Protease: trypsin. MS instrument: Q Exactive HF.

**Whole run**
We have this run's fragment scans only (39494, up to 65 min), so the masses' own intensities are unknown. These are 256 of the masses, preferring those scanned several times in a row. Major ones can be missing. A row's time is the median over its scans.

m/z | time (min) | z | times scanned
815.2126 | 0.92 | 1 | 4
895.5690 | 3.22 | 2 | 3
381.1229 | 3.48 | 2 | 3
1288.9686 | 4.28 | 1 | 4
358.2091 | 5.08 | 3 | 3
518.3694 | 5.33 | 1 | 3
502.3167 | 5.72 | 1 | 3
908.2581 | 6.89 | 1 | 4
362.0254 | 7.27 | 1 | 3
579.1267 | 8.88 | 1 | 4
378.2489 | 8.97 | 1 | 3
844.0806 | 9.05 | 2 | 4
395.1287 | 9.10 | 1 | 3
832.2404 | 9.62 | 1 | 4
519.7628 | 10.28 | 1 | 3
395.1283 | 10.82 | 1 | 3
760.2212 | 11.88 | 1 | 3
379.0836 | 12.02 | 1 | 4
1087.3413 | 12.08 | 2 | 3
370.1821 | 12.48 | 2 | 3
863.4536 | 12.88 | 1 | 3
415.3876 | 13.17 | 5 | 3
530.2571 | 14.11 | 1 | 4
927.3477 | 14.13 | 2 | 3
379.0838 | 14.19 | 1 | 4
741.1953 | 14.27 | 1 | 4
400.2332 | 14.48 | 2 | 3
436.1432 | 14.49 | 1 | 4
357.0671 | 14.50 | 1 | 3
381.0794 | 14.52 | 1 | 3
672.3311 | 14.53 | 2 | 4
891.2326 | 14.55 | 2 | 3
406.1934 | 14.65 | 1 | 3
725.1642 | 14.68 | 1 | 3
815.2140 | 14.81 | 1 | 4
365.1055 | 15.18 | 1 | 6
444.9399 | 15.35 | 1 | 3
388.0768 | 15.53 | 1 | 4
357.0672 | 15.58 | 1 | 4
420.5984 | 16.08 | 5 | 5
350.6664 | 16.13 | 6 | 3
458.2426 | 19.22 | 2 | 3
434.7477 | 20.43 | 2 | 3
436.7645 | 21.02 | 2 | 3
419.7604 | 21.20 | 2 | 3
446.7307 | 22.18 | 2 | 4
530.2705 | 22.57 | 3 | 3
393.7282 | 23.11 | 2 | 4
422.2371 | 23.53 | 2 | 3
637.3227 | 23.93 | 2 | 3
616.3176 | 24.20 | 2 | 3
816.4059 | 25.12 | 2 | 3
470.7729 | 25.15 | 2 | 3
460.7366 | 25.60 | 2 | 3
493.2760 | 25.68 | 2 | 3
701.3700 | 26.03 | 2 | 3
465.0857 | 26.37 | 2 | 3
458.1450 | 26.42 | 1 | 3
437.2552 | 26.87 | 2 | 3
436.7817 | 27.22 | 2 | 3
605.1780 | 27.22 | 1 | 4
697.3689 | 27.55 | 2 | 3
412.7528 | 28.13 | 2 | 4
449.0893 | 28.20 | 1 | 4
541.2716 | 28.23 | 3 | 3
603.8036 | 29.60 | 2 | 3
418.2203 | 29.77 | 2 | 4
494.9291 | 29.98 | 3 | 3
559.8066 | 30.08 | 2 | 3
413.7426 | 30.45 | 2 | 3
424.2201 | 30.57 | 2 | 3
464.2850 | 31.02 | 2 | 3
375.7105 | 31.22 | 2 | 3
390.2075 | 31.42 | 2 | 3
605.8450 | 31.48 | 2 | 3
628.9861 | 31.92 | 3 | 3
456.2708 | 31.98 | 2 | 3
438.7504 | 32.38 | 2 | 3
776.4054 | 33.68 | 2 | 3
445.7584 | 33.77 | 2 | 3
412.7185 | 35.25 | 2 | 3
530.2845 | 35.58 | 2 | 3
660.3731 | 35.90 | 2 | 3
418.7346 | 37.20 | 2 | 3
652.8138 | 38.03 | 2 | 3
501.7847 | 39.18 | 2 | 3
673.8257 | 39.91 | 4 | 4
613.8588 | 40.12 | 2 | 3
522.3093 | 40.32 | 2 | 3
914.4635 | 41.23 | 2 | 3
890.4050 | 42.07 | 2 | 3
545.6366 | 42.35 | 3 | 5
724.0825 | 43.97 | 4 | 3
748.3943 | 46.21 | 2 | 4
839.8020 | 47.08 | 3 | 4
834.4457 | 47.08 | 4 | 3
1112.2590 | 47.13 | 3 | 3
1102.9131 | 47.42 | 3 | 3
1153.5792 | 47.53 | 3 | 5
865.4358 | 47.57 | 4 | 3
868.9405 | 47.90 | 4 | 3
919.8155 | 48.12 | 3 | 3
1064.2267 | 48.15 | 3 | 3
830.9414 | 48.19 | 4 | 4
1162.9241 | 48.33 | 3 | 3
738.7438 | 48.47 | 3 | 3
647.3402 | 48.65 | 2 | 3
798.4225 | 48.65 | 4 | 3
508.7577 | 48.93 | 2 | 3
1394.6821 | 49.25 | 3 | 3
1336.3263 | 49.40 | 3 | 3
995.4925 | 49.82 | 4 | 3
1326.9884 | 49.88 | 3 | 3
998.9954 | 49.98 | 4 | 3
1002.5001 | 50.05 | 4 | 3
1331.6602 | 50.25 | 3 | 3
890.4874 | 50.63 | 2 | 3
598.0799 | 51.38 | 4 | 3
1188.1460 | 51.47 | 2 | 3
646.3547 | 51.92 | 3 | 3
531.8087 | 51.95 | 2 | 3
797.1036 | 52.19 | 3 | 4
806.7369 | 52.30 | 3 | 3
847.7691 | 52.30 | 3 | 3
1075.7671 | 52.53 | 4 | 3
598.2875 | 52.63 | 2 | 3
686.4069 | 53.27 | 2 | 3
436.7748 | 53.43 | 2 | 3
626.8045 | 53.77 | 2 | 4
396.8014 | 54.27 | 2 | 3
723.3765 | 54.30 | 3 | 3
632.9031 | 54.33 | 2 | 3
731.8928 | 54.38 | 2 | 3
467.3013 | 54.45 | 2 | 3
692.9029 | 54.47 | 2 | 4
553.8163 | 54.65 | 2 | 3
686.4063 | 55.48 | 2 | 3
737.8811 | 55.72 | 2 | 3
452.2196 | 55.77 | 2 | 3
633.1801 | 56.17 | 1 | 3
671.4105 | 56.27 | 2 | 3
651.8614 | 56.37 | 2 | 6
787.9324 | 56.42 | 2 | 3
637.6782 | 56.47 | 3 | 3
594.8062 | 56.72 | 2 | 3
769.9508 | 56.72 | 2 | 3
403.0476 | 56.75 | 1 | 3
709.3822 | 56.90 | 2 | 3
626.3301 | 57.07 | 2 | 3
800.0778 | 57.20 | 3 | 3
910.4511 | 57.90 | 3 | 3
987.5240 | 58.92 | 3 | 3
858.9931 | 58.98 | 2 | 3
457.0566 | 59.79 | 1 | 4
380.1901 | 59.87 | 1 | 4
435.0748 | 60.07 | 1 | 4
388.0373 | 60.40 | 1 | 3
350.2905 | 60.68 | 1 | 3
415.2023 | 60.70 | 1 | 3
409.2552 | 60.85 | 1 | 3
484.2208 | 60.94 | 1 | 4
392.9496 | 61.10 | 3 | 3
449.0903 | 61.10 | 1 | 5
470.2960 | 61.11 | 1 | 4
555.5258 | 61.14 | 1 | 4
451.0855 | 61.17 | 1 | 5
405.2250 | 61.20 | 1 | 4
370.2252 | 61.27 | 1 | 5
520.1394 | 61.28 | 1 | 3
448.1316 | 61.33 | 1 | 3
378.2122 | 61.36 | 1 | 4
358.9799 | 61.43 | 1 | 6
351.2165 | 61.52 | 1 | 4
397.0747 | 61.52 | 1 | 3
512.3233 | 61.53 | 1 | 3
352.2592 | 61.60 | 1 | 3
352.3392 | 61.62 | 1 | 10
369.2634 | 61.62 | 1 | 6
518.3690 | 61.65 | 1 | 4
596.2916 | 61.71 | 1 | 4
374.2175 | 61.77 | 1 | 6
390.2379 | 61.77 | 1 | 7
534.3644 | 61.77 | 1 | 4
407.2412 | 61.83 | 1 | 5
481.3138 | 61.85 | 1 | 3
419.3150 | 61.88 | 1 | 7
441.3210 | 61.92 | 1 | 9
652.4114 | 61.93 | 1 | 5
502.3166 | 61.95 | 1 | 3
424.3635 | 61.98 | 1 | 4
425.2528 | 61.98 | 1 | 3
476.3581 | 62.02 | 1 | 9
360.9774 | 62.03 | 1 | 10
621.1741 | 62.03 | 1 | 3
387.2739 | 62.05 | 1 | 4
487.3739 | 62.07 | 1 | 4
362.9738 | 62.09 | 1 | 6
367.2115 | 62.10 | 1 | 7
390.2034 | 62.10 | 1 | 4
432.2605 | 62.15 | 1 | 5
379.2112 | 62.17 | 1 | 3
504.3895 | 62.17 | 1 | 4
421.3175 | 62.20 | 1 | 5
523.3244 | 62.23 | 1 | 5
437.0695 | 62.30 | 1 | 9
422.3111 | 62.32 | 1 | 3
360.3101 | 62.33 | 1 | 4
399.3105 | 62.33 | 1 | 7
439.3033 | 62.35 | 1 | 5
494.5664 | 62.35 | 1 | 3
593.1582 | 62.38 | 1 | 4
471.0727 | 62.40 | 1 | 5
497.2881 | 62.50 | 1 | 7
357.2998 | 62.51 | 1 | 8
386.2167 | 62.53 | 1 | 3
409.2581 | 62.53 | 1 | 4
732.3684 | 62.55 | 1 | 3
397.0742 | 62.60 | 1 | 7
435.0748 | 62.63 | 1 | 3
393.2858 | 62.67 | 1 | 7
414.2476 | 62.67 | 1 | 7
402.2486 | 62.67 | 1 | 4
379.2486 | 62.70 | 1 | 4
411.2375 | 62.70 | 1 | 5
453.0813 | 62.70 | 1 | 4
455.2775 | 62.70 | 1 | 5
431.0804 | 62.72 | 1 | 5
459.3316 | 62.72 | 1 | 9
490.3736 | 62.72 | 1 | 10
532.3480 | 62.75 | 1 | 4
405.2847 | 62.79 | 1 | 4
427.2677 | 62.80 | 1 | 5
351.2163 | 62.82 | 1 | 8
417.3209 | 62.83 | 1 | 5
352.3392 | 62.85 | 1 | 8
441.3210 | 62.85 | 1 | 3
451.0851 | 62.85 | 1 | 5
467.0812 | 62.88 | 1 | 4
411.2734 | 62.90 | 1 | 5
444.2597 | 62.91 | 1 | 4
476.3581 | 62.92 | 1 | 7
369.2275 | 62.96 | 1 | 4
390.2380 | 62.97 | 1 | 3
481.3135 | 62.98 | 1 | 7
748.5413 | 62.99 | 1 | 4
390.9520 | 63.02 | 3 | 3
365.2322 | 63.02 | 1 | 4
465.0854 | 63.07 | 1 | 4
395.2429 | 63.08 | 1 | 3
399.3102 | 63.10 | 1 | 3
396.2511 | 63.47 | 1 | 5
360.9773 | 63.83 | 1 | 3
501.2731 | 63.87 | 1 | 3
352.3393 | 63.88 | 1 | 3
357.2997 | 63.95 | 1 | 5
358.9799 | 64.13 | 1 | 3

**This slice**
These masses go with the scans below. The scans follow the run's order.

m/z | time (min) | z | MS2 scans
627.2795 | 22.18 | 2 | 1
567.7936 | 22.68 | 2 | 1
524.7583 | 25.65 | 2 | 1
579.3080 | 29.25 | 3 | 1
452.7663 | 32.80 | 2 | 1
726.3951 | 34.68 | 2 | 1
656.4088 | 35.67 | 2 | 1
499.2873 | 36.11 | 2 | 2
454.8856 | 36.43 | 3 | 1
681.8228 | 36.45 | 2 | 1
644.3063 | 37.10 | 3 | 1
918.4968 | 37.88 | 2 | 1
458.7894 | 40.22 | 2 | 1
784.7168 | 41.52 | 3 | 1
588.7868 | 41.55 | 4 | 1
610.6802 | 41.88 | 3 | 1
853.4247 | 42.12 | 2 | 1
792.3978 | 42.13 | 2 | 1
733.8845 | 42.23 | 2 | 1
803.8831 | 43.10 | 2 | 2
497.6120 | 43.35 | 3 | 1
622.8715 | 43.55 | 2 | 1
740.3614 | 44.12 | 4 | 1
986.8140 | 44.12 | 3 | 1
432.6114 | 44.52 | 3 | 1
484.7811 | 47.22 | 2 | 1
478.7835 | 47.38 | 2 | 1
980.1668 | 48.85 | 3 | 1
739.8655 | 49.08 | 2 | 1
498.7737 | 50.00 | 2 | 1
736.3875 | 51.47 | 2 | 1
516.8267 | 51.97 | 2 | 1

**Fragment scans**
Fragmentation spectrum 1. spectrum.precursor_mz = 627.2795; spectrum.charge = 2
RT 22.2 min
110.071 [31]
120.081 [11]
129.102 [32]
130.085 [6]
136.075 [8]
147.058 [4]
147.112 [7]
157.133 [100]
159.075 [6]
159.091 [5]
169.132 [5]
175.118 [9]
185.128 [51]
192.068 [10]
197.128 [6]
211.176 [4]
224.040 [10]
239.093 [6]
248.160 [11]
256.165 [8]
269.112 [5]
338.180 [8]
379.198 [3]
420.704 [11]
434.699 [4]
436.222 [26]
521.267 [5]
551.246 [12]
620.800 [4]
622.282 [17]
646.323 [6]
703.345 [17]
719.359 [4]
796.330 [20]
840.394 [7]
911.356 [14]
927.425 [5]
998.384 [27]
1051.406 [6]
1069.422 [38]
Peak assignments:
147.112: y1 +K
248.160: y2 +T
379.198: y3 +M
436.222: y4 +G
551.246: y5 +D
622.282: y6 +A
796.330: y7 +C[+71.0371]
911.356: y8 +D
998.384: y9 +S
1069.422: y10 +A
185.128: b2 +AI
256.165: b3 +A
129.102: y1-H2O
130.085: y1-NH3
1051.406: y10-H2O
157.133: a2
159.075: int AS
ID: AIASDC[+71.0371]ADGMTK
Posterior probability: 0.90

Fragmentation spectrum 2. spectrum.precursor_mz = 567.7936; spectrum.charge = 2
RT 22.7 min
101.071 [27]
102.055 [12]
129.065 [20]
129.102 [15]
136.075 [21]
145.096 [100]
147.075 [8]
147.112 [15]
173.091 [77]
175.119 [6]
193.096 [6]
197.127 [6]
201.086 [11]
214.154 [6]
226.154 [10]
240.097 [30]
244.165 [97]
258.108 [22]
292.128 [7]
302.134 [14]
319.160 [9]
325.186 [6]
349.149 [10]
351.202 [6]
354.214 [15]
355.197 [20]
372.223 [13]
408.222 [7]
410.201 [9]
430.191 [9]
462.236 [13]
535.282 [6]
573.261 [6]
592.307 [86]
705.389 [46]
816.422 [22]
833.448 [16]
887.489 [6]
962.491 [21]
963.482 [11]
Peak assignments:
147.112: y1 +K
244.165: y2 +P
372.223: y3 +Q
535.282: y4 +Y
592.307: y5 +G
705.389: y6 +I
833.448: y7 +Q
962.491: y8 +E
173.091: b2 +TA
302.134: b3 +E
430.191: b4 +Q
129.102: y1-H2O
226.154: y2-H2O
354.214: y3-H2O
355.197: y3-NH3
816.422: y7-NH3
145.096: a2
201.086: int AE
240.097: int EQ-H2O
258.108: int EQ
292.128: int YQ
349.149: int GYQ
462.236: int QIGY
101.071: Q immonium
102.055: E immonium
136.075: Y immonium
ID: TAEQIGYQPK
Posterior probability: 0.99

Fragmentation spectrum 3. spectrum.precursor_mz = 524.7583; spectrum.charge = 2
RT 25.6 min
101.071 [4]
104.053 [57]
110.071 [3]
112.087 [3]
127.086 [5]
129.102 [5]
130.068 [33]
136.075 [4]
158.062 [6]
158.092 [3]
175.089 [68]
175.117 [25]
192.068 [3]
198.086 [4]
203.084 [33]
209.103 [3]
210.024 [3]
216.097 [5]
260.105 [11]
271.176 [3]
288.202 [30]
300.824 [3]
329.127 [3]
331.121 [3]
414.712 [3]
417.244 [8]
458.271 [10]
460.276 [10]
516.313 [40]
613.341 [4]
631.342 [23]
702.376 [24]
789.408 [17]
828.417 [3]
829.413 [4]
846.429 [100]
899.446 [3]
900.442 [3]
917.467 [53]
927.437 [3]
Peak assignments:
175.117: y1 +R
288.202: y2 +I
417.244: y3 +E
516.313: y4 +V
631.342: y5 +D
702.376: y6 +A
789.408: y7 +S
846.429: y8 +G
917.467: y9 +A
203.084: b2 +MA
260.105: b3 +G
158.092: y1-NH3
271.176: y2-NH3
828.417: y8-H2O
414.712: y8-H2O^2
900.442: y9-NH3
329.127: b4-H2O
175.089: a2
198.086: int AGS-H2O
216.097: int AGS
331.121: int GSAD
104.053: M immonium
112.087: R-NH3 immonium
ID: MAGSADVEIR
Posterior probability: 0.99

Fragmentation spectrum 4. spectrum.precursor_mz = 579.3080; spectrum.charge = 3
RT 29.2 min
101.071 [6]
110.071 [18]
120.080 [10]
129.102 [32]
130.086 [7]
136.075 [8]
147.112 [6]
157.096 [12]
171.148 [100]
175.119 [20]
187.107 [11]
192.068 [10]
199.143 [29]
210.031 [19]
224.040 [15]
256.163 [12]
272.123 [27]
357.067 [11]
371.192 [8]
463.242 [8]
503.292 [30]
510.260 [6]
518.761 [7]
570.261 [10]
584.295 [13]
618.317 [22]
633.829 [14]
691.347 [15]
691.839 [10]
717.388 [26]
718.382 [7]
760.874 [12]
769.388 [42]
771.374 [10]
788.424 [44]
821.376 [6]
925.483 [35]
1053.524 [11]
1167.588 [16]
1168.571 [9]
Peak assignments:
175.119: y1 +R
503.292: y4 +TIN
618.317: y5 +D
717.388: y6 +V
788.424: y7 +A
925.483: y8 +H
463.242: y8^2
1167.588: y10 +NQ
584.295: y10^2
633.829: y11^2 +V
691.347: y12^2 +D
769.388: y14^2 +GV
199.143: b2 +VV
256.163: b3 +G
510.260: b10^2
518.761: y9-NH3^2
760.874: y14-NH3^2
171.148: a2
129.102: int VG-CO
157.096: int VG
272.123: int GVD
371.192: int VGVD
101.071: Q immonium
110.071: H immonium
ID: VVGVDVNQHAVDTINR
Posterior probability: 0.99

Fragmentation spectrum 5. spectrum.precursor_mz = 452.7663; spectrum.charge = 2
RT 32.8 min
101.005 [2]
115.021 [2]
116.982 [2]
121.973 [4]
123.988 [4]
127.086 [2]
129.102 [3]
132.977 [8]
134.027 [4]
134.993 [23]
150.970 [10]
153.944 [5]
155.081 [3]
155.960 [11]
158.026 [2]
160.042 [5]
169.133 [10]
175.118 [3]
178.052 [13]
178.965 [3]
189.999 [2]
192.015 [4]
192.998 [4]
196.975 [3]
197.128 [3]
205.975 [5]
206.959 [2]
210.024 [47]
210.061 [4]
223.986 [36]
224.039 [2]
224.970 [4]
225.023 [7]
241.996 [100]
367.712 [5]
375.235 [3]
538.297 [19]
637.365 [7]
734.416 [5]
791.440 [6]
Peak assignments:
175.118: y1 +R
375.235: y3 +SI
538.297: y4 +Y
637.365: y5 +V
734.416: y6 +P
367.712: y6^2
791.440: y7 +G
ID: LGPVYSIR
Posterior probability: 0.90

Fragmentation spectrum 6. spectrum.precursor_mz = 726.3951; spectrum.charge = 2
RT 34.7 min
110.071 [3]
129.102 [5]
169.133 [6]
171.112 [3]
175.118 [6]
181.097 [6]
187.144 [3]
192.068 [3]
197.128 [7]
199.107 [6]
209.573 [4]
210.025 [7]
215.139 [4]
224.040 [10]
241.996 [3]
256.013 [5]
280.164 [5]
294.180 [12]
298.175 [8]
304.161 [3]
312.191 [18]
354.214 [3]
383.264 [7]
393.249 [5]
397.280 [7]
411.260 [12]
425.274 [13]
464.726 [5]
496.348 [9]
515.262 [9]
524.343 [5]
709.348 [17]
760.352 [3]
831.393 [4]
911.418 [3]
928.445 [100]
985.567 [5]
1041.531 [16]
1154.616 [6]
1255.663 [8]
Peak assignments:
175.118: y1 +R
304.161: y2 +E
760.352: y6
831.393: y7 +A
928.445: y8 +P
464.726: y8^2
1041.531: y9 +L
1154.616: y10 +L
1255.663: y11 +T
197.128: b2 +VP
298.175: b3 +T
411.260: b4 +L
524.343: b5 +L
911.418: y8-NH3
280.164: b3-H2O
393.249: b4-H2O
169.133: a2
383.264: a4
496.348: a5
171.112: int PT-CO
181.097: int PT-H2O
187.144: int TL-CO
199.107: int PT
215.139: int TL
294.180: int PTL-H2O
312.191: int PTL
425.274: int PTLL
ID: VPTLLPAQAQEER
Posterior probability: 0.99

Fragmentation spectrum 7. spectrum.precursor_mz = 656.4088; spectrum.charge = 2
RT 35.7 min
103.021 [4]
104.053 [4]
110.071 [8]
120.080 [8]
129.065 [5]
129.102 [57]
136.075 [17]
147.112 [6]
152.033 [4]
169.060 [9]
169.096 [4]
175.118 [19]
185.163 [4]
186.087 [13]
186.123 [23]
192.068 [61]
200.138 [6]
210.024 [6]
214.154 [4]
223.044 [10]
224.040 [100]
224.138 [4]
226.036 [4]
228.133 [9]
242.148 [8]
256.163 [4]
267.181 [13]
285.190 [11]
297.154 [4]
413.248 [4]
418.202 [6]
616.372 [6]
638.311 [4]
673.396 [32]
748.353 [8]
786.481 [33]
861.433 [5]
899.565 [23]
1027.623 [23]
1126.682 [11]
Peak assignments:
175.118: y1 +R
616.372: y6
673.396: y7 +G
786.481: y8 +L
899.565: y9 +L
1027.623: y10 +Q
1126.682: y11 +V
186.123: b2 +GK
285.190: b3 +V
413.248: b4 +Q
169.096: b2-NH3
267.181: b3-H2O
242.148: int GAI
ID: GKVQLLGSGAILR
Posterior probability: 0.99

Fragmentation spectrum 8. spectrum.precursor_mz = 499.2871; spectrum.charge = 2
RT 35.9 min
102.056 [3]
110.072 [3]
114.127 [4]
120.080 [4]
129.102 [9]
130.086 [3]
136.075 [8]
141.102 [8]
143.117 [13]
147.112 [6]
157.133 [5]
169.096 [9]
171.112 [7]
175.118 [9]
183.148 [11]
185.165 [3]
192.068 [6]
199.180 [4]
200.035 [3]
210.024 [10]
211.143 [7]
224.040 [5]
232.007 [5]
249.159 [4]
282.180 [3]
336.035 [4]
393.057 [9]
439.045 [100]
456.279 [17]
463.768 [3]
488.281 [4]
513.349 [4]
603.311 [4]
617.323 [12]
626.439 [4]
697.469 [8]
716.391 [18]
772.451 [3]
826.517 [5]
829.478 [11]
Peak assignments:
175.118: y1 +R
488.281: y4 +ELA
617.323: y5 +E
716.391: y6 +V
829.478: y7 +L
463.768: y8^2 +P
169.096: b2 +AP
282.180: b3 +L
141.102: a2
102.056: E immonium
ID: APLVEELAR
Posterior probability: 0.99

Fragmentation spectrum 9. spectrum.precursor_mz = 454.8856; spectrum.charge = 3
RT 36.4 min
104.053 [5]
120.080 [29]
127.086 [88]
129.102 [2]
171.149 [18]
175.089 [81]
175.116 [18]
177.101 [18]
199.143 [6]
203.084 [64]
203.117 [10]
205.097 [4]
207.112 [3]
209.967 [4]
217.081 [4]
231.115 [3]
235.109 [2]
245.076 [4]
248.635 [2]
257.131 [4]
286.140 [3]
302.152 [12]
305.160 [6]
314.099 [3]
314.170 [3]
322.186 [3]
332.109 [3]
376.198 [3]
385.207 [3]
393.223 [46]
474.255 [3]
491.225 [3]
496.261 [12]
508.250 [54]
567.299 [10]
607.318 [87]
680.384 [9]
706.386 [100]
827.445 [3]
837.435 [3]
Peak assignments:
175.116: y1 +R
496.261: y4 +PHS
248.635: y4^2
567.299: y5 +A
680.384: y6 +L
827.445: y7 +F
205.097: b2 +GF
177.101: a2
120.080: F immonium
ID: GFDESFLAPHSR
Posterior probability: 0.90
Apparently also in the isolation window: AMVVDAFR [z=2] - b2 203.084, b3 302.152, y2 322.186, y3 393.223, y4 508.250, y5 607.318, y6 706.386

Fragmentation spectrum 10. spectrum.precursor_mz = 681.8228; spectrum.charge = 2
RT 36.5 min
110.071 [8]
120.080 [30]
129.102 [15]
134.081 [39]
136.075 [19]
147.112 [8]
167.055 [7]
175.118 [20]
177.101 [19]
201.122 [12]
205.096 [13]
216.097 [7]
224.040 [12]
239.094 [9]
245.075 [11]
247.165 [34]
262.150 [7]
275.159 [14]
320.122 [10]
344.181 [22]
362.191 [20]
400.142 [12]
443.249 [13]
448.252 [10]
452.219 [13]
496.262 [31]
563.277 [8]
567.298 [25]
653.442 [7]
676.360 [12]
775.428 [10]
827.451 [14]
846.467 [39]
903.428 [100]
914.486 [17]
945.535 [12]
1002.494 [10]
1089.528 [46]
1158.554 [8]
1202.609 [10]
Same neutral mass as scan 9, at another charge and at about the same time. Recurring here: that scan's b2, y1, y4, y5 and y7.
Peak assignments:
175.118: y1 +R
262.150: y2 +S
496.262: y4 +PH
567.298: y5 +A
827.451: y7 +FL
914.486: y8 +S
1158.554: y10 +DE
205.096: b2 +GF
320.122: b3 +D
177.101: a2
110.071: H immonium
120.080: F immonium
ID: GFDESFLAPHSR
Posterior probability: 0.99

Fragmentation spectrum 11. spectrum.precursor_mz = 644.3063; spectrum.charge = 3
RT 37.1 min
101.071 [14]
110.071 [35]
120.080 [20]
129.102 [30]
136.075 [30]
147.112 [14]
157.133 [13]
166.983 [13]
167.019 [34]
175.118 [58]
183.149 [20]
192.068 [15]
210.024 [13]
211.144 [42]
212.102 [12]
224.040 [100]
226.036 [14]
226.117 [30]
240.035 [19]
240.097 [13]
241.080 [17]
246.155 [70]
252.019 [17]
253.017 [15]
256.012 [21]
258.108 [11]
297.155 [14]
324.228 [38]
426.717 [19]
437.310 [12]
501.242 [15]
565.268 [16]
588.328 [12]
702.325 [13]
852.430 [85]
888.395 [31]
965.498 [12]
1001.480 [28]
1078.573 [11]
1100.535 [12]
Peak assignments:
175.118: y1 +R
246.155: y2 +A
565.268: y5 +FGD
702.325: y6 +H
888.395: y8 +GE
1001.480: y9 +L
501.242: y9^2
258.108: b2 +QE
1100.535: b10
240.097: b2-H2O
241.080: b2-NH3
101.071: a1
297.155: int PQA
110.071: H immonium
120.080: F immonium
136.075: Y immonium
ID: QENPQAYVLGEHFGDAR
Posterior probability: 0.99

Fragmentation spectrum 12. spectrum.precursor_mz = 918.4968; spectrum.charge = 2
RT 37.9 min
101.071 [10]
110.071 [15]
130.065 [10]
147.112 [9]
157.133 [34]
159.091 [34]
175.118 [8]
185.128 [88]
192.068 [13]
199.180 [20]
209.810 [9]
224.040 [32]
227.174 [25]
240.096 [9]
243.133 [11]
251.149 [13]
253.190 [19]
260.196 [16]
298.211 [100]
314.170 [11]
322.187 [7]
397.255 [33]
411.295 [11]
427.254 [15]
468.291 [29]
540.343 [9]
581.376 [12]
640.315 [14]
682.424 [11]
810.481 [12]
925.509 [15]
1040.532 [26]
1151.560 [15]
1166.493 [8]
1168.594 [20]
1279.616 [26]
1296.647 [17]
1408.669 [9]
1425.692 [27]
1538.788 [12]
Peak assignments:
147.112: y1 +K
260.196: y2 +I
397.255: y3 +H
468.291: y4 +A
581.376: y5 +L
682.424: y6 +T
810.481: y7 +Q
925.509: y8 +D
1040.532: y9 +D
1168.594: y10 +Q
1296.647: y11 +Q
1425.692: y12 +E
1538.788: y13 +L
185.128: b2 +AL
298.211: b3 +L
411.295: b4 +L
540.343: b5 +E
1151.560: y10-NH3
1279.616: y11-NH3
640.315: y11-NH3^2
1408.669: y12-NH3
157.133: a2
199.180: int LL-CO
227.174: int LL
243.133: int LE
251.149: int HI
322.187: int LAH
101.071: Q immonium
110.071: H immonium
ID: ALLLEQQDDQTLAHIK
Posterior probability: 0.99

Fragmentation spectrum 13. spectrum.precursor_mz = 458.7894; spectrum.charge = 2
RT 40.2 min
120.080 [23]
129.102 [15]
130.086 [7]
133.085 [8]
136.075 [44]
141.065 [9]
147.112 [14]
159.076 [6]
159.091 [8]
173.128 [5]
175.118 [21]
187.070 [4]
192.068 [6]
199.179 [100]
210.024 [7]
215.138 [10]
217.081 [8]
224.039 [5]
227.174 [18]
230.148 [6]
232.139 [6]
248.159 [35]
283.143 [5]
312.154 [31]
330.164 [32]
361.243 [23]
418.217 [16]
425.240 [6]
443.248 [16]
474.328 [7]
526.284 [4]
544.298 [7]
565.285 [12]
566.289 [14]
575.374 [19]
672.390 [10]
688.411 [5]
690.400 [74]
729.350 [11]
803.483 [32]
Peak assignments:
147.112: y1 +K
248.159: y2 +T
361.243: y3 +L
474.328: y4 +L
575.374: y5 +T
690.400: y6 +D
803.483: y7 +L
227.174: b2 +LL
443.248: b4 +DT
129.102: y1-H2O
130.086: y1-NH3
230.148: y2-H2O
672.390: y6-H2O
425.240: b4-H2O
199.179: a2
215.138: int TL
217.081: int DT
312.154: int LDT-H2O
330.164: int LDT
ID: LLDTLLTK
Posterior probability: 0.98

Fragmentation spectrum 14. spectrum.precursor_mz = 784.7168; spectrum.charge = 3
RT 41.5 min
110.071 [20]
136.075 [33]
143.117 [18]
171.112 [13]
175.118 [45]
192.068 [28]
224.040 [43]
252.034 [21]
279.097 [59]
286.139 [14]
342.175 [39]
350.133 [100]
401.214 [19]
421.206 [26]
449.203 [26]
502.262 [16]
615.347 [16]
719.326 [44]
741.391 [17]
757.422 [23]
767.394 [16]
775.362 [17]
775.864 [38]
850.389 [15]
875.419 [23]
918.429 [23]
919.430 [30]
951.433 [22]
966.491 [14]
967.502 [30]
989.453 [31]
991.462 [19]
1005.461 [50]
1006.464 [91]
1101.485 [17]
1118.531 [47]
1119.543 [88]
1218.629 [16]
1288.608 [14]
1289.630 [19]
Peak assignments:
175.118: y1 +R
719.326: y5
875.419: y7 +GV
989.453: y8 +N
1288.608: y11 +GIE
850.389: b8
951.433: b9 +T
286.139: y4-NH3^2
1101.485: y9-NH3
110.071: H immonium
136.075: Y immonium
ID: KGYATDVDTIGIENGVMEFHR
Posterior probability: 0.90
Apparently also in the isolation window: YDAVISGMDITPER [z=2] - b2 279.097, b3 350.133, y3 401.214, b4 449.203, y4 502.262, y5 615.347, y8 918.429, y9 1005.461

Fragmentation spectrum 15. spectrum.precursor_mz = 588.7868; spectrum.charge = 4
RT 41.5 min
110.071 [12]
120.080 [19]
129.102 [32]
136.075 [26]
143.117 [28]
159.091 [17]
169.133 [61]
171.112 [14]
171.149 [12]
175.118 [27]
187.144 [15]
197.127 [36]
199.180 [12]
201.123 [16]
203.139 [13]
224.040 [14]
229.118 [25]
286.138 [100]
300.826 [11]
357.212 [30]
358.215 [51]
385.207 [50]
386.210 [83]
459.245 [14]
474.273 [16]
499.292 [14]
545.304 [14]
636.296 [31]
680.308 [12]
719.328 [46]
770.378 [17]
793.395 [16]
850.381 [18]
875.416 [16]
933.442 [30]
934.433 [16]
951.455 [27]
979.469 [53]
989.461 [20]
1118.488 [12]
Same neutral mass as scan 14, at another charge and at about the same time. Shared peaks include scan 14's b8, y1, y5, y7 and y8.
Peak assignments:
175.118: y1 +R
459.245: y3 +FH
719.328: y5 +ME
875.416: y7 +GV
989.461: y8 +N
1118.488: y9 +E
636.296: b6
850.381: b8 +VD
286.138: y4-NH3^2
110.071: H immonium
120.080: F immonium
136.075: Y immonium
ID: KGYATDVDTIGIENGVMEFHR
Posterior probability: 0.90

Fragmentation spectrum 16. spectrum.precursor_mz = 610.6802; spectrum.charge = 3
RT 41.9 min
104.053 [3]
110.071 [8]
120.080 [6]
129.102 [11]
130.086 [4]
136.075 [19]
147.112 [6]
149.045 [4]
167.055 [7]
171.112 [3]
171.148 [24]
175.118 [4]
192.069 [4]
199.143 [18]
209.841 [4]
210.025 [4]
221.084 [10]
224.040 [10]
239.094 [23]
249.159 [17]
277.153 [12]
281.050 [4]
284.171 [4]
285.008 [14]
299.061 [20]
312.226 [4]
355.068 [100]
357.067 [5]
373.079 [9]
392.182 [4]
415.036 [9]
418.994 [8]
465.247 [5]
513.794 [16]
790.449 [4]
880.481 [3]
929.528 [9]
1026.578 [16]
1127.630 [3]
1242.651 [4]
Peak assignments:
147.112: y1 +K
929.528: y8
1026.578: y9 +P
513.794: y9^2
1127.630: y10 +T
1242.651: y11 +D
199.143: b2 +VV
312.226: b3 +L
129.102: y1-H2O
130.086: y1-NH3
171.148: a2
392.182: int YLD
136.075: Y immonium
ID: VVLYLDTPPTVDELKK
Posterior probability: 0.90

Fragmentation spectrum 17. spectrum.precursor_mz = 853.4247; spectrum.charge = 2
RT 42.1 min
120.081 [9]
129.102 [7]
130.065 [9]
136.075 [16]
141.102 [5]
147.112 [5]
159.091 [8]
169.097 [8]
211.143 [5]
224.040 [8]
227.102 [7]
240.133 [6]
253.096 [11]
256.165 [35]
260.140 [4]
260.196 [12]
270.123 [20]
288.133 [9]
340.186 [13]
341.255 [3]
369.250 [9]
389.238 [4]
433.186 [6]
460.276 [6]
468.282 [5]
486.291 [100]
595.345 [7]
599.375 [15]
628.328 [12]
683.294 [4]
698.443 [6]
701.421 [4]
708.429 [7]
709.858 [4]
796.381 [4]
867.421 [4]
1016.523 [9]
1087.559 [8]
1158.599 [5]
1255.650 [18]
Peak assignments:
147.112: y1 +K
389.238: y3 +LE
460.276: y4 +A
701.421: y7 +GAI
1016.523: y10 +GEE
1087.559: y11 +A
1158.599: y12 +A
1255.650: y13 +P
628.328: y13^2
709.858: y14^2 +Y
288.133: b2 +WT
129.102: y1-H2O
270.123: b2-H2O
433.186: b3-H2O
260.140: a2
240.133: int PAA
256.165: int AIA
369.250: int AIAL
136.075: Y immonium
159.091: W immonium
ID: WTYPAAGEEGAIALEK
Posterior probability: 0.98

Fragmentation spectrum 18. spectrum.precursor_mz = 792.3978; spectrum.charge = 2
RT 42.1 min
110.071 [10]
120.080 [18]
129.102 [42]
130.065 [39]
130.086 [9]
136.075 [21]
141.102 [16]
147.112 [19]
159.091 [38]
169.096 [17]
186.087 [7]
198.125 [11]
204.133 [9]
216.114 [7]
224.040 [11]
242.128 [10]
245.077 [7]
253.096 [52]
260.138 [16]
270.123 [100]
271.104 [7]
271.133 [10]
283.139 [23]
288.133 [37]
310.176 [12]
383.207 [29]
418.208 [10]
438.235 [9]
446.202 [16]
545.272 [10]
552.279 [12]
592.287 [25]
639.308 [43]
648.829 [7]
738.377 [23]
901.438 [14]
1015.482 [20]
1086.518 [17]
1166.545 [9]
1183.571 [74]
Peak assignments:
147.112: y1 +K
310.176: y2 +Y
438.235: y4 +GA
552.279: y5 +N
639.308: y6 +S
738.377: y7 +V
901.438: y8 +Y
1015.482: y9 +N
1086.518: y10 +A
1183.571: y11 +P
592.287: y11^2
648.829: y12^2 +L
288.133: b2 +WT
129.102: y1-H2O
130.086: y1-NH3
1166.545: y11-NH3
270.123: b2-H2O
383.207: b3-H2O
260.138: a2
141.102: int PA-CO
169.096: int PA
186.087: int AN
283.139: int PAN
446.202: int PANY
545.272: int PANYV
136.075: Y immonium
159.091: W immonium
ID: WTLPANYVSNGAYK
Posterior probability: 0.99

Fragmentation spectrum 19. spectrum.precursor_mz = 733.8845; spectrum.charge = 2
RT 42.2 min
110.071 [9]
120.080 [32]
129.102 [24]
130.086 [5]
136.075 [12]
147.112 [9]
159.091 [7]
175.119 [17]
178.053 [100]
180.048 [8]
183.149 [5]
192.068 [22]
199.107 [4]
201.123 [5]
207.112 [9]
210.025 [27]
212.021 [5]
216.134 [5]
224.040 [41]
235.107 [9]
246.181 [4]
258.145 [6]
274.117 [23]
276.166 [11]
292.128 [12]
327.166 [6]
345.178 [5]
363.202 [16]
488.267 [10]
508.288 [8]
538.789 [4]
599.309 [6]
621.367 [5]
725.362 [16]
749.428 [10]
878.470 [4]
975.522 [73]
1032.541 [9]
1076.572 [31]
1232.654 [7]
Peak assignments:
175.119: y1 +R
508.288: y4 +GYI
621.367: y5 +L
749.428: y6 +Q
878.470: y7 +E
975.522: y8 +P
488.267: y8^2
1076.572: y9 +T
538.789: y9^2
1232.654: y11 +GV
235.107: b2 +FS
292.128: b3 +G
274.117: b3-H2O
207.112: a2
199.107: int TP
201.123: int VT
258.145: int GVT
345.178: int SGVT
120.080: F immonium
136.075: Y immonium
ID: FSGVTPEQLGYIR
Posterior probability: 0.99

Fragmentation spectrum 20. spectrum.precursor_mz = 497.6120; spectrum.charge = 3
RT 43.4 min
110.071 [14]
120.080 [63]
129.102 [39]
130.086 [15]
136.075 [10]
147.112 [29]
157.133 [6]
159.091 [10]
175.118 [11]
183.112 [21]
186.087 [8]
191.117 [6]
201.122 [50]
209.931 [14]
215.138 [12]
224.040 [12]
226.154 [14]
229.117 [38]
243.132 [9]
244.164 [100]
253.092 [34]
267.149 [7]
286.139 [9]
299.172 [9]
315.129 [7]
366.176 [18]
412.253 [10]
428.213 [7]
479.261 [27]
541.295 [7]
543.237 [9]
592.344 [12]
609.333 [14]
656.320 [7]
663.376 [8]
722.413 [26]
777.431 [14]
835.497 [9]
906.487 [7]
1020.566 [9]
Peak assignments:
147.112: y1 +K
244.164: y2 +P
609.333: y5 +IHD
722.413: y6 +L
835.497: y7 +I
1020.566: y9 +NA
229.117: b2 +LD
656.320: b6
129.102: y1-H2O
130.086: y1-NH3
226.154: y2-H2O
201.122: a2
186.087: int NA
215.138: int LE-CO
243.132: int LE
253.092: int HD
315.129: int ENA
366.176: int IHD
412.253: int NAIL
428.213: int LENA
479.261: int LIHD
110.071: H immonium
ID: LDLENAILIHDPK
Posterior probability: 0.99

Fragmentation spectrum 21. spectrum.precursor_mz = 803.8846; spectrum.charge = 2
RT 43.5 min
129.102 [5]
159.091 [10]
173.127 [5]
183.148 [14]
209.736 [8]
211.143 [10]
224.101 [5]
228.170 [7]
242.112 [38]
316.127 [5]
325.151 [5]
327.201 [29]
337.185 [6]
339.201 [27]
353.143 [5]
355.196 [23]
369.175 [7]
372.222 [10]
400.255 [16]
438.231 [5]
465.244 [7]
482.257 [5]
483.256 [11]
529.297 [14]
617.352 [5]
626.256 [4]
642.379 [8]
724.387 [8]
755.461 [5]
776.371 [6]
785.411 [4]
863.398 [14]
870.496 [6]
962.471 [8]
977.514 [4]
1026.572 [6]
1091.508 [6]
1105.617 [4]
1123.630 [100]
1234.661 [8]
Peak assignments:
776.371: y7
863.398: y8 +S
962.471: y9 +V
1091.508: y10 +E
173.127: a2
159.091: W immonium
ID: TVWEEVSGGQDIMR
Posterior probability: 0.90

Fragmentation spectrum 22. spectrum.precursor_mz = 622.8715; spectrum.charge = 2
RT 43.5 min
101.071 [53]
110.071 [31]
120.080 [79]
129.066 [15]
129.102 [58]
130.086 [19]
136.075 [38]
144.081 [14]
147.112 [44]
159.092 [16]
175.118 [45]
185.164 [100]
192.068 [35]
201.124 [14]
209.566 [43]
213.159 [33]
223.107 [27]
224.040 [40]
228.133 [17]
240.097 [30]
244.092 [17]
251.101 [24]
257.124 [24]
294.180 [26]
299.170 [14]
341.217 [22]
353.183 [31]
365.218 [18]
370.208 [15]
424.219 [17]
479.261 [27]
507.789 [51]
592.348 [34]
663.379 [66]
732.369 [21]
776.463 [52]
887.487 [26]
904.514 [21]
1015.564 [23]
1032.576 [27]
Peak assignments:
147.112: y1 +K
294.180: y2 +F
365.218: y3 +A
479.261: y4 +N
592.348: y5 +L
663.379: y6 +A
776.463: y7 +L
904.514: y8 +Q
1032.576: y9 +Q
213.159: b2 +LV
341.217: b3 +Q
129.102: y1-H2O
130.086: y1-NH3
887.487: y8-NH3
1015.564: y9-NH3
185.164: a2
228.133: int VQ
257.124: int QQ
299.170: int ALN
370.208: int QQL
101.071: Q immonium
120.080: F immonium
ID: LVQQLALNAFK
Posterior probability: 0.99

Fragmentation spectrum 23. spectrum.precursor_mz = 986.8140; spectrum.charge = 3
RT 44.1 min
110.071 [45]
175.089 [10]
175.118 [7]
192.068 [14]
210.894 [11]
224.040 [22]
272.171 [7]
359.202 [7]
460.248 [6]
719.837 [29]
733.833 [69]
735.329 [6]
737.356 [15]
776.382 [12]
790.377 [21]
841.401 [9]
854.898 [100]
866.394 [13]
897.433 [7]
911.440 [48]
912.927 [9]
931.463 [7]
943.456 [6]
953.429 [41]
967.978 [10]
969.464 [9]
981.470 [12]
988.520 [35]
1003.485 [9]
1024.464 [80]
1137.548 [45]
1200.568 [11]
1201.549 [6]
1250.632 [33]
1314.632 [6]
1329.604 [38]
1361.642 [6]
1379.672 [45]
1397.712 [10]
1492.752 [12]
Peak assignments:
175.118: y1 +R
272.171: y2 +P
359.202: y3 +S
460.248: y4 +T
737.356: y6 +NY
866.394: y7 +E
953.429: y8 +S
1024.464: y9 +A
1137.548: y10 +I
1250.632: y11 +L
1379.672: y12 +E
1492.752: y13 +I
943.456: b8
1200.568: b10 +QE
1329.604: b11 +E
733.833: b12^2 +H
790.377: b13^2 +I
854.898: b14^2 +E
911.440: b15^2 +L
967.978: b16^2 +I
175.089: a2
110.071: H immonium
ID: AMEQEVVRQEEHIELIASENYTSPR
Posterior probability: 0.99

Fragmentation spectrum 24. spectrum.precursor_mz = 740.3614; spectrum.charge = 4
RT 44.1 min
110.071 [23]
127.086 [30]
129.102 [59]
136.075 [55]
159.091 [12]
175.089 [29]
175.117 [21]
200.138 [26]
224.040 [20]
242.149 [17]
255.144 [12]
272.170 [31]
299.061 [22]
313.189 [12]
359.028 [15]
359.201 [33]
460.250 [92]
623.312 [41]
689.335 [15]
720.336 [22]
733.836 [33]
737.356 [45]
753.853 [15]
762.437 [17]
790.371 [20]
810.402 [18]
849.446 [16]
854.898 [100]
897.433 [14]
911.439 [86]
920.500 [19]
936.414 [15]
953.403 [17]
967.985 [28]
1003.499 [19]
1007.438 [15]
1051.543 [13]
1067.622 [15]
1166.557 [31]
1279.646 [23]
The same neutral mass as scan 23, at another charge and at about the same time. The peaks in common include scan 23's b14^2, b15^2, b16^2, y1, y2, y3, y4 and y6.
Peak assignments:
175.117: y1 +R
272.170: y2 +P
359.201: y3 +S
460.250: y4 +T
623.312: y5 +Y
737.356: y6 +N
733.836: b12^2
790.371: b13^2 +I
854.898: b14^2 +E
911.439: b15^2 +L
967.985: b16^2 +I
1003.499: b17^2 +A
255.144: y2-NH3
720.336: y6-NH3
1007.438: y9-NH3
175.089: a2
110.071: H immonium
136.075: Y immonium
ID: AMEQEVVRQEEHIELIASENYTSPR
Posterior probability: 0.99

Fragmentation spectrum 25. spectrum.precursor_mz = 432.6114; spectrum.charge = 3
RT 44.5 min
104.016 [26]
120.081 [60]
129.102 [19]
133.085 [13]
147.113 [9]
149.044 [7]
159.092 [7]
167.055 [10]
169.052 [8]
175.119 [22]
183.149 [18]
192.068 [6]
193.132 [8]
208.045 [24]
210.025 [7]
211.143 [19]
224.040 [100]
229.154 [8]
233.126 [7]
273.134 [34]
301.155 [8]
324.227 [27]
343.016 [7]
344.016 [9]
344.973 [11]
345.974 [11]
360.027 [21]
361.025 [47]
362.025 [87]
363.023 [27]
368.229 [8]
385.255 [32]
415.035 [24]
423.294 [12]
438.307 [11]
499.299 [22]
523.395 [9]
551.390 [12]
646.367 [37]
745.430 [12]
Peak assignments:
175.119: y1 +R
385.255: y3 +PL
193.132: y3^2
499.299: y4 +N
646.367: y5 +F
745.430: y6 +V
438.307: b4
551.390: b5 +I
368.229: y3-NH3
211.143: b2-NH3
523.395: a5
324.227: int PII
423.294: int VPII
120.081: F immonium
ID: KVPIIVFNPLR
Posterior probability: 0.99

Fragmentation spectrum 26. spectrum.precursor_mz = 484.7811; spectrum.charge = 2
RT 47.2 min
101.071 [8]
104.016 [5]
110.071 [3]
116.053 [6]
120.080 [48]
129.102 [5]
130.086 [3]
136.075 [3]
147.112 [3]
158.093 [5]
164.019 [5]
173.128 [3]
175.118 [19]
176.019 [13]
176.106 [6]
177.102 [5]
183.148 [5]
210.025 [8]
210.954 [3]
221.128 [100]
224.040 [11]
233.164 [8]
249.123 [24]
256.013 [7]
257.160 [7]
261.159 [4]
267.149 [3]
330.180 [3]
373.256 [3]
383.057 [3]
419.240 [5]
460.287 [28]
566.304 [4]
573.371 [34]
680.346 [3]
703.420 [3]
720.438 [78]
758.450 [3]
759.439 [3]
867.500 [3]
Peak assignments:
175.118: y1 +R
373.256: y3 +VV
460.287: y4 +S
573.371: y5 +L
720.438: y6 +F
867.500: y7 +F
249.123: b2 +TF
158.093: y1-NH3
257.160: y2-NH3
221.128: a2
233.164: int FL-CO
261.159: int FL
120.080: F immonium
ID: TFFLSVVR
Posterior probability: 0.99

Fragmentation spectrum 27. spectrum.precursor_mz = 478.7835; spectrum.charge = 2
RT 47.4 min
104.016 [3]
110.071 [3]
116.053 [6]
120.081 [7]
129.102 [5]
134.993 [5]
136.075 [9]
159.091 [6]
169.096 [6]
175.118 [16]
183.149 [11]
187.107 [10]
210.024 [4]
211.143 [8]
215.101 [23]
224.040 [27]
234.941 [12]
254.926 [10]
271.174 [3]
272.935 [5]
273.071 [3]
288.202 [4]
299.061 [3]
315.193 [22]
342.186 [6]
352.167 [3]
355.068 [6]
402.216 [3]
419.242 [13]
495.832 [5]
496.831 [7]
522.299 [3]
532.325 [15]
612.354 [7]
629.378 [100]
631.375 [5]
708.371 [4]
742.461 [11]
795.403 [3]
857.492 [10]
Peak assignments:
175.118: y1 +R
288.202: y2 +L
419.242: y3 +M
532.325: y4 +L
629.378: y5 +P
315.193: y5^2
742.461: y6 +I
857.492: y7 +D
215.101: b2 +VD
271.174: y2-NH3
402.216: y3-NH3
612.354: y5-NH3
187.107: a2
183.149: int IP-CO
211.143: int IP
342.186: int PLM
ID: VDIPLMLR
Posterior probability: 0.99

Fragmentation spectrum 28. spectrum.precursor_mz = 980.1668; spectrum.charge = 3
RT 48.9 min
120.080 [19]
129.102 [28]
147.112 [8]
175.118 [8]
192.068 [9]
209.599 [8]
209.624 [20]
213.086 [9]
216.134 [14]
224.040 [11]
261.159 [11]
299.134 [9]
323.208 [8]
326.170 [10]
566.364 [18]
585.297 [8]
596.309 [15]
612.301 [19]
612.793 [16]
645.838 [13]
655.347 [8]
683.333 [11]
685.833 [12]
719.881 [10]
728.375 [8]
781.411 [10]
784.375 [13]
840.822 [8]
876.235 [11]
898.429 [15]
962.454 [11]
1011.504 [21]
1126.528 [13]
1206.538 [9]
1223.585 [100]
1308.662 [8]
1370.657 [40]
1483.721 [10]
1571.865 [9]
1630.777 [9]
Peak assignments:
147.112: y1 +K
683.333: y6
784.375: y7 +T
898.429: y8 +N
1011.504: y9 +L
1126.528: y10 +D
1223.585: y11 +P
612.301: y11^2
1370.657: y12 +F
685.833: y12^2
1483.721: y13 +I
216.134: b2 +SK
585.297: b6
781.411: b8 +PV
728.375: b15^2
129.102: y1-H2O
596.309: b13-H2O^2
645.838: b14-H2O^2
719.881: b15-NH3^2
213.086: int PD
261.159: int FI
299.134: int PNS
326.170: int PDL
120.080: F immonium
ID: SKAPNSPVAGQATVFIFPDLNTGNTTYK
Posterior probability: 0.90

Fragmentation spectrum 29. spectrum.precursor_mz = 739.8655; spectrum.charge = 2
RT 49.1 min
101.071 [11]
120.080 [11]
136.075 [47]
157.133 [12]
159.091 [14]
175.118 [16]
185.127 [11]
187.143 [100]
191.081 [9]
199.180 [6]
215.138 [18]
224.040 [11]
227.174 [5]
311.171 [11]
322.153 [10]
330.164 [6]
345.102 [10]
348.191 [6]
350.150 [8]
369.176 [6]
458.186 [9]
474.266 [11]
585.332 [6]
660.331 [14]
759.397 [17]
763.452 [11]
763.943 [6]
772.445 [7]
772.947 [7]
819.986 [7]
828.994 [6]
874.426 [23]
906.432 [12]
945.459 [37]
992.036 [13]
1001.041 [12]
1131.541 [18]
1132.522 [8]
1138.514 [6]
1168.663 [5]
Peak assignments:
175.118: y1 +R
474.266: y4 +VAE
660.331: y6 +AD
759.397: y7 +V
874.426: y8 +D
945.459: y9 +A
1131.541: y10 +W
185.127: b2 +AL
348.191: b3 +Y
322.153: y6-NH3^2
157.133: a2
350.150: int YW
136.075: Y immonium
159.091: W immonium
ID: ALYWADVADVAER
Posterior probability: 0.50
Runners-up: AIYWADVADVAER [0.50]

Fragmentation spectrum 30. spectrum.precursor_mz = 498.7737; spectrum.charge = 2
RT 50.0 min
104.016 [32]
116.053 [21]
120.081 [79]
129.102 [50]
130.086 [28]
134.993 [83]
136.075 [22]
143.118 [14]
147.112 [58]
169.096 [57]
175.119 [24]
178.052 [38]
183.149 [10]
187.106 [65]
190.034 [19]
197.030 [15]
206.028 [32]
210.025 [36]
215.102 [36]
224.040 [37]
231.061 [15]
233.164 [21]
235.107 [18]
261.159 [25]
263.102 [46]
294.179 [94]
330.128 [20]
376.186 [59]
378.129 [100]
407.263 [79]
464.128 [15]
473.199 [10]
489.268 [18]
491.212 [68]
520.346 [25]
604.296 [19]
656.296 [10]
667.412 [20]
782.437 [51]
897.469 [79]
Peak assignments:
147.112: y1 +K
294.179: y2 +F
407.263: y3 +L
520.346: y4 +I
667.412: y5 +F
782.437: y6 +D
897.469: y7 +D
215.102: b2 +VD
330.128: b3 +D
129.102: y1-H2O
130.086: y1-NH3
187.106: a2
231.061: int DD
233.164: int FI-CO
235.107: int DF-CO
261.159: int FI
263.102: int DF
376.186: int DFI
378.129: int DDF
489.268: int DFIL
491.212: int DDFI
120.081: F immonium
ID: VDDFILFK
Posterior probability: 0.99

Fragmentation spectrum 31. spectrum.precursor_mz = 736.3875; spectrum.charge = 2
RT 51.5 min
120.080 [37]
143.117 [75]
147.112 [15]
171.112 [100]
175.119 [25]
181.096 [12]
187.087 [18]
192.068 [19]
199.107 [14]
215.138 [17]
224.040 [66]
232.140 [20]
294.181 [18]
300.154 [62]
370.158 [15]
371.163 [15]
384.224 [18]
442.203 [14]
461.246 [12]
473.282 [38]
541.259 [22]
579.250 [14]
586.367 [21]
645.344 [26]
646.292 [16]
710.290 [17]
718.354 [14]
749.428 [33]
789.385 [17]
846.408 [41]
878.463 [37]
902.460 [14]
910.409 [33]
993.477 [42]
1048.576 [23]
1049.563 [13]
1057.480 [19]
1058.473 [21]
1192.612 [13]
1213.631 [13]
Peak assignments:
147.112: y1 +K
461.246: y3 +WQ
718.354: y5 +EQ
789.385: y6 +A
902.460: y7 +L
ID: AWPTLLAEQWQK at M+1
Posterior probability: 0.70

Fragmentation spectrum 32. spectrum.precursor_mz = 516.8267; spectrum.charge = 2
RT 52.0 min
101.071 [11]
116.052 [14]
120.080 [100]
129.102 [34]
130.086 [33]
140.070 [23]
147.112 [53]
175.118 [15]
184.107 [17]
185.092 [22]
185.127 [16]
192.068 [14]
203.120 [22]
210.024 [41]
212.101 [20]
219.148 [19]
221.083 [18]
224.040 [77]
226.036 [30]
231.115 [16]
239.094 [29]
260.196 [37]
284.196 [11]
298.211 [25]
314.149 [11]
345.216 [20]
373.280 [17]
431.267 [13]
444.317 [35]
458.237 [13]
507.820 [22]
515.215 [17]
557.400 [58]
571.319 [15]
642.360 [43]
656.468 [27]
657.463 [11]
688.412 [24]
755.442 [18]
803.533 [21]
Peak assignments:
147.112: y1 +K
260.196: y2 +L
373.280: y3 +L
444.317: y4 +A
557.400: y5 +L
656.468: y6 +V
803.533: y7 +F
129.102: y1-H2O
130.086: y1-NH3
212.101: b2-H2O
458.237: b4-H2O
571.319: b5-H2O
642.360: b6-H2O
755.442: b7-H2O
101.071: a1
507.820: parent-H2O^2
185.127: int LA
284.196: int VLA
298.211: int LAL
431.267: int FVLA
120.080: F immonium
ID: QTFVLALLK
Posterior probability: 0.99

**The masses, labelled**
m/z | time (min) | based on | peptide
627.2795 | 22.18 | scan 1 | AIASDC[+71.0371]ADGMTK
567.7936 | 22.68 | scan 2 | TAEQIGYQPK
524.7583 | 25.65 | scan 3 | MAGSADVEIR
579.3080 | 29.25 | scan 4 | VVGVDVNQHAVDTINR
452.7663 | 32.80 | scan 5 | LGPVYSIR
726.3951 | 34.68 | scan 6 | VPTLLPAQAQEER
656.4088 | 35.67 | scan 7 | GKVQLLGSGAILR
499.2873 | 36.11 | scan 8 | APLVEELAR
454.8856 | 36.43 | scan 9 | GFDESFLAPHSR
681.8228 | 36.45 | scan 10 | GFDESFLAPHSR
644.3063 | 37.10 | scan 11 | QENPQAYVLGEHFGDAR
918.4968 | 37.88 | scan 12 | ALLLEQQDDQTLAHIK
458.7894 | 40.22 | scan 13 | LLDTLLTK
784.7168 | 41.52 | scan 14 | KGYATDVDTIGIENGVMEFHR
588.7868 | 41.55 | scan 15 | KGYATDVDTIGIENGVMEFHR
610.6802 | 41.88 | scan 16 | VVLYLDTPPTVDELKK
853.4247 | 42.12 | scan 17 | WTYPAAGEEGAIALEK
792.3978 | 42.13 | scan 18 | WTLPANYVSNGAYK
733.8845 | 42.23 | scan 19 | FSGVTPEQLGYIR
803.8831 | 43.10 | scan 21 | TVWEEVSGGQDIMR
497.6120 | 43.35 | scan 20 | LDLENAILIHDPK
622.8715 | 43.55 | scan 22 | LVQQLALNAFK
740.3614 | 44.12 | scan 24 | AMEQEVVRQEEHIELIASENYTSPR
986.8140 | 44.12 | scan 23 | AMEQEVVRQEEHIELIASENYTSPR
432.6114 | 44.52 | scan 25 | KVPIIVFNPLR
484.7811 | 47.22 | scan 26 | TFFLSVVR
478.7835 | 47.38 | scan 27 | VDIPLMLR
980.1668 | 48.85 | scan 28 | SKAPNSPVAGQATVFIFPDLNTGNTTYK
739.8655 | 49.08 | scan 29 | ALYWADVADVAER (I or L uncertain)
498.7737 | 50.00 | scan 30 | VDDFILFK
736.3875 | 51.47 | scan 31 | AWPTLLAEQWQK at M+1 (uncertain)
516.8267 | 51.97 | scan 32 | QTFVLALLK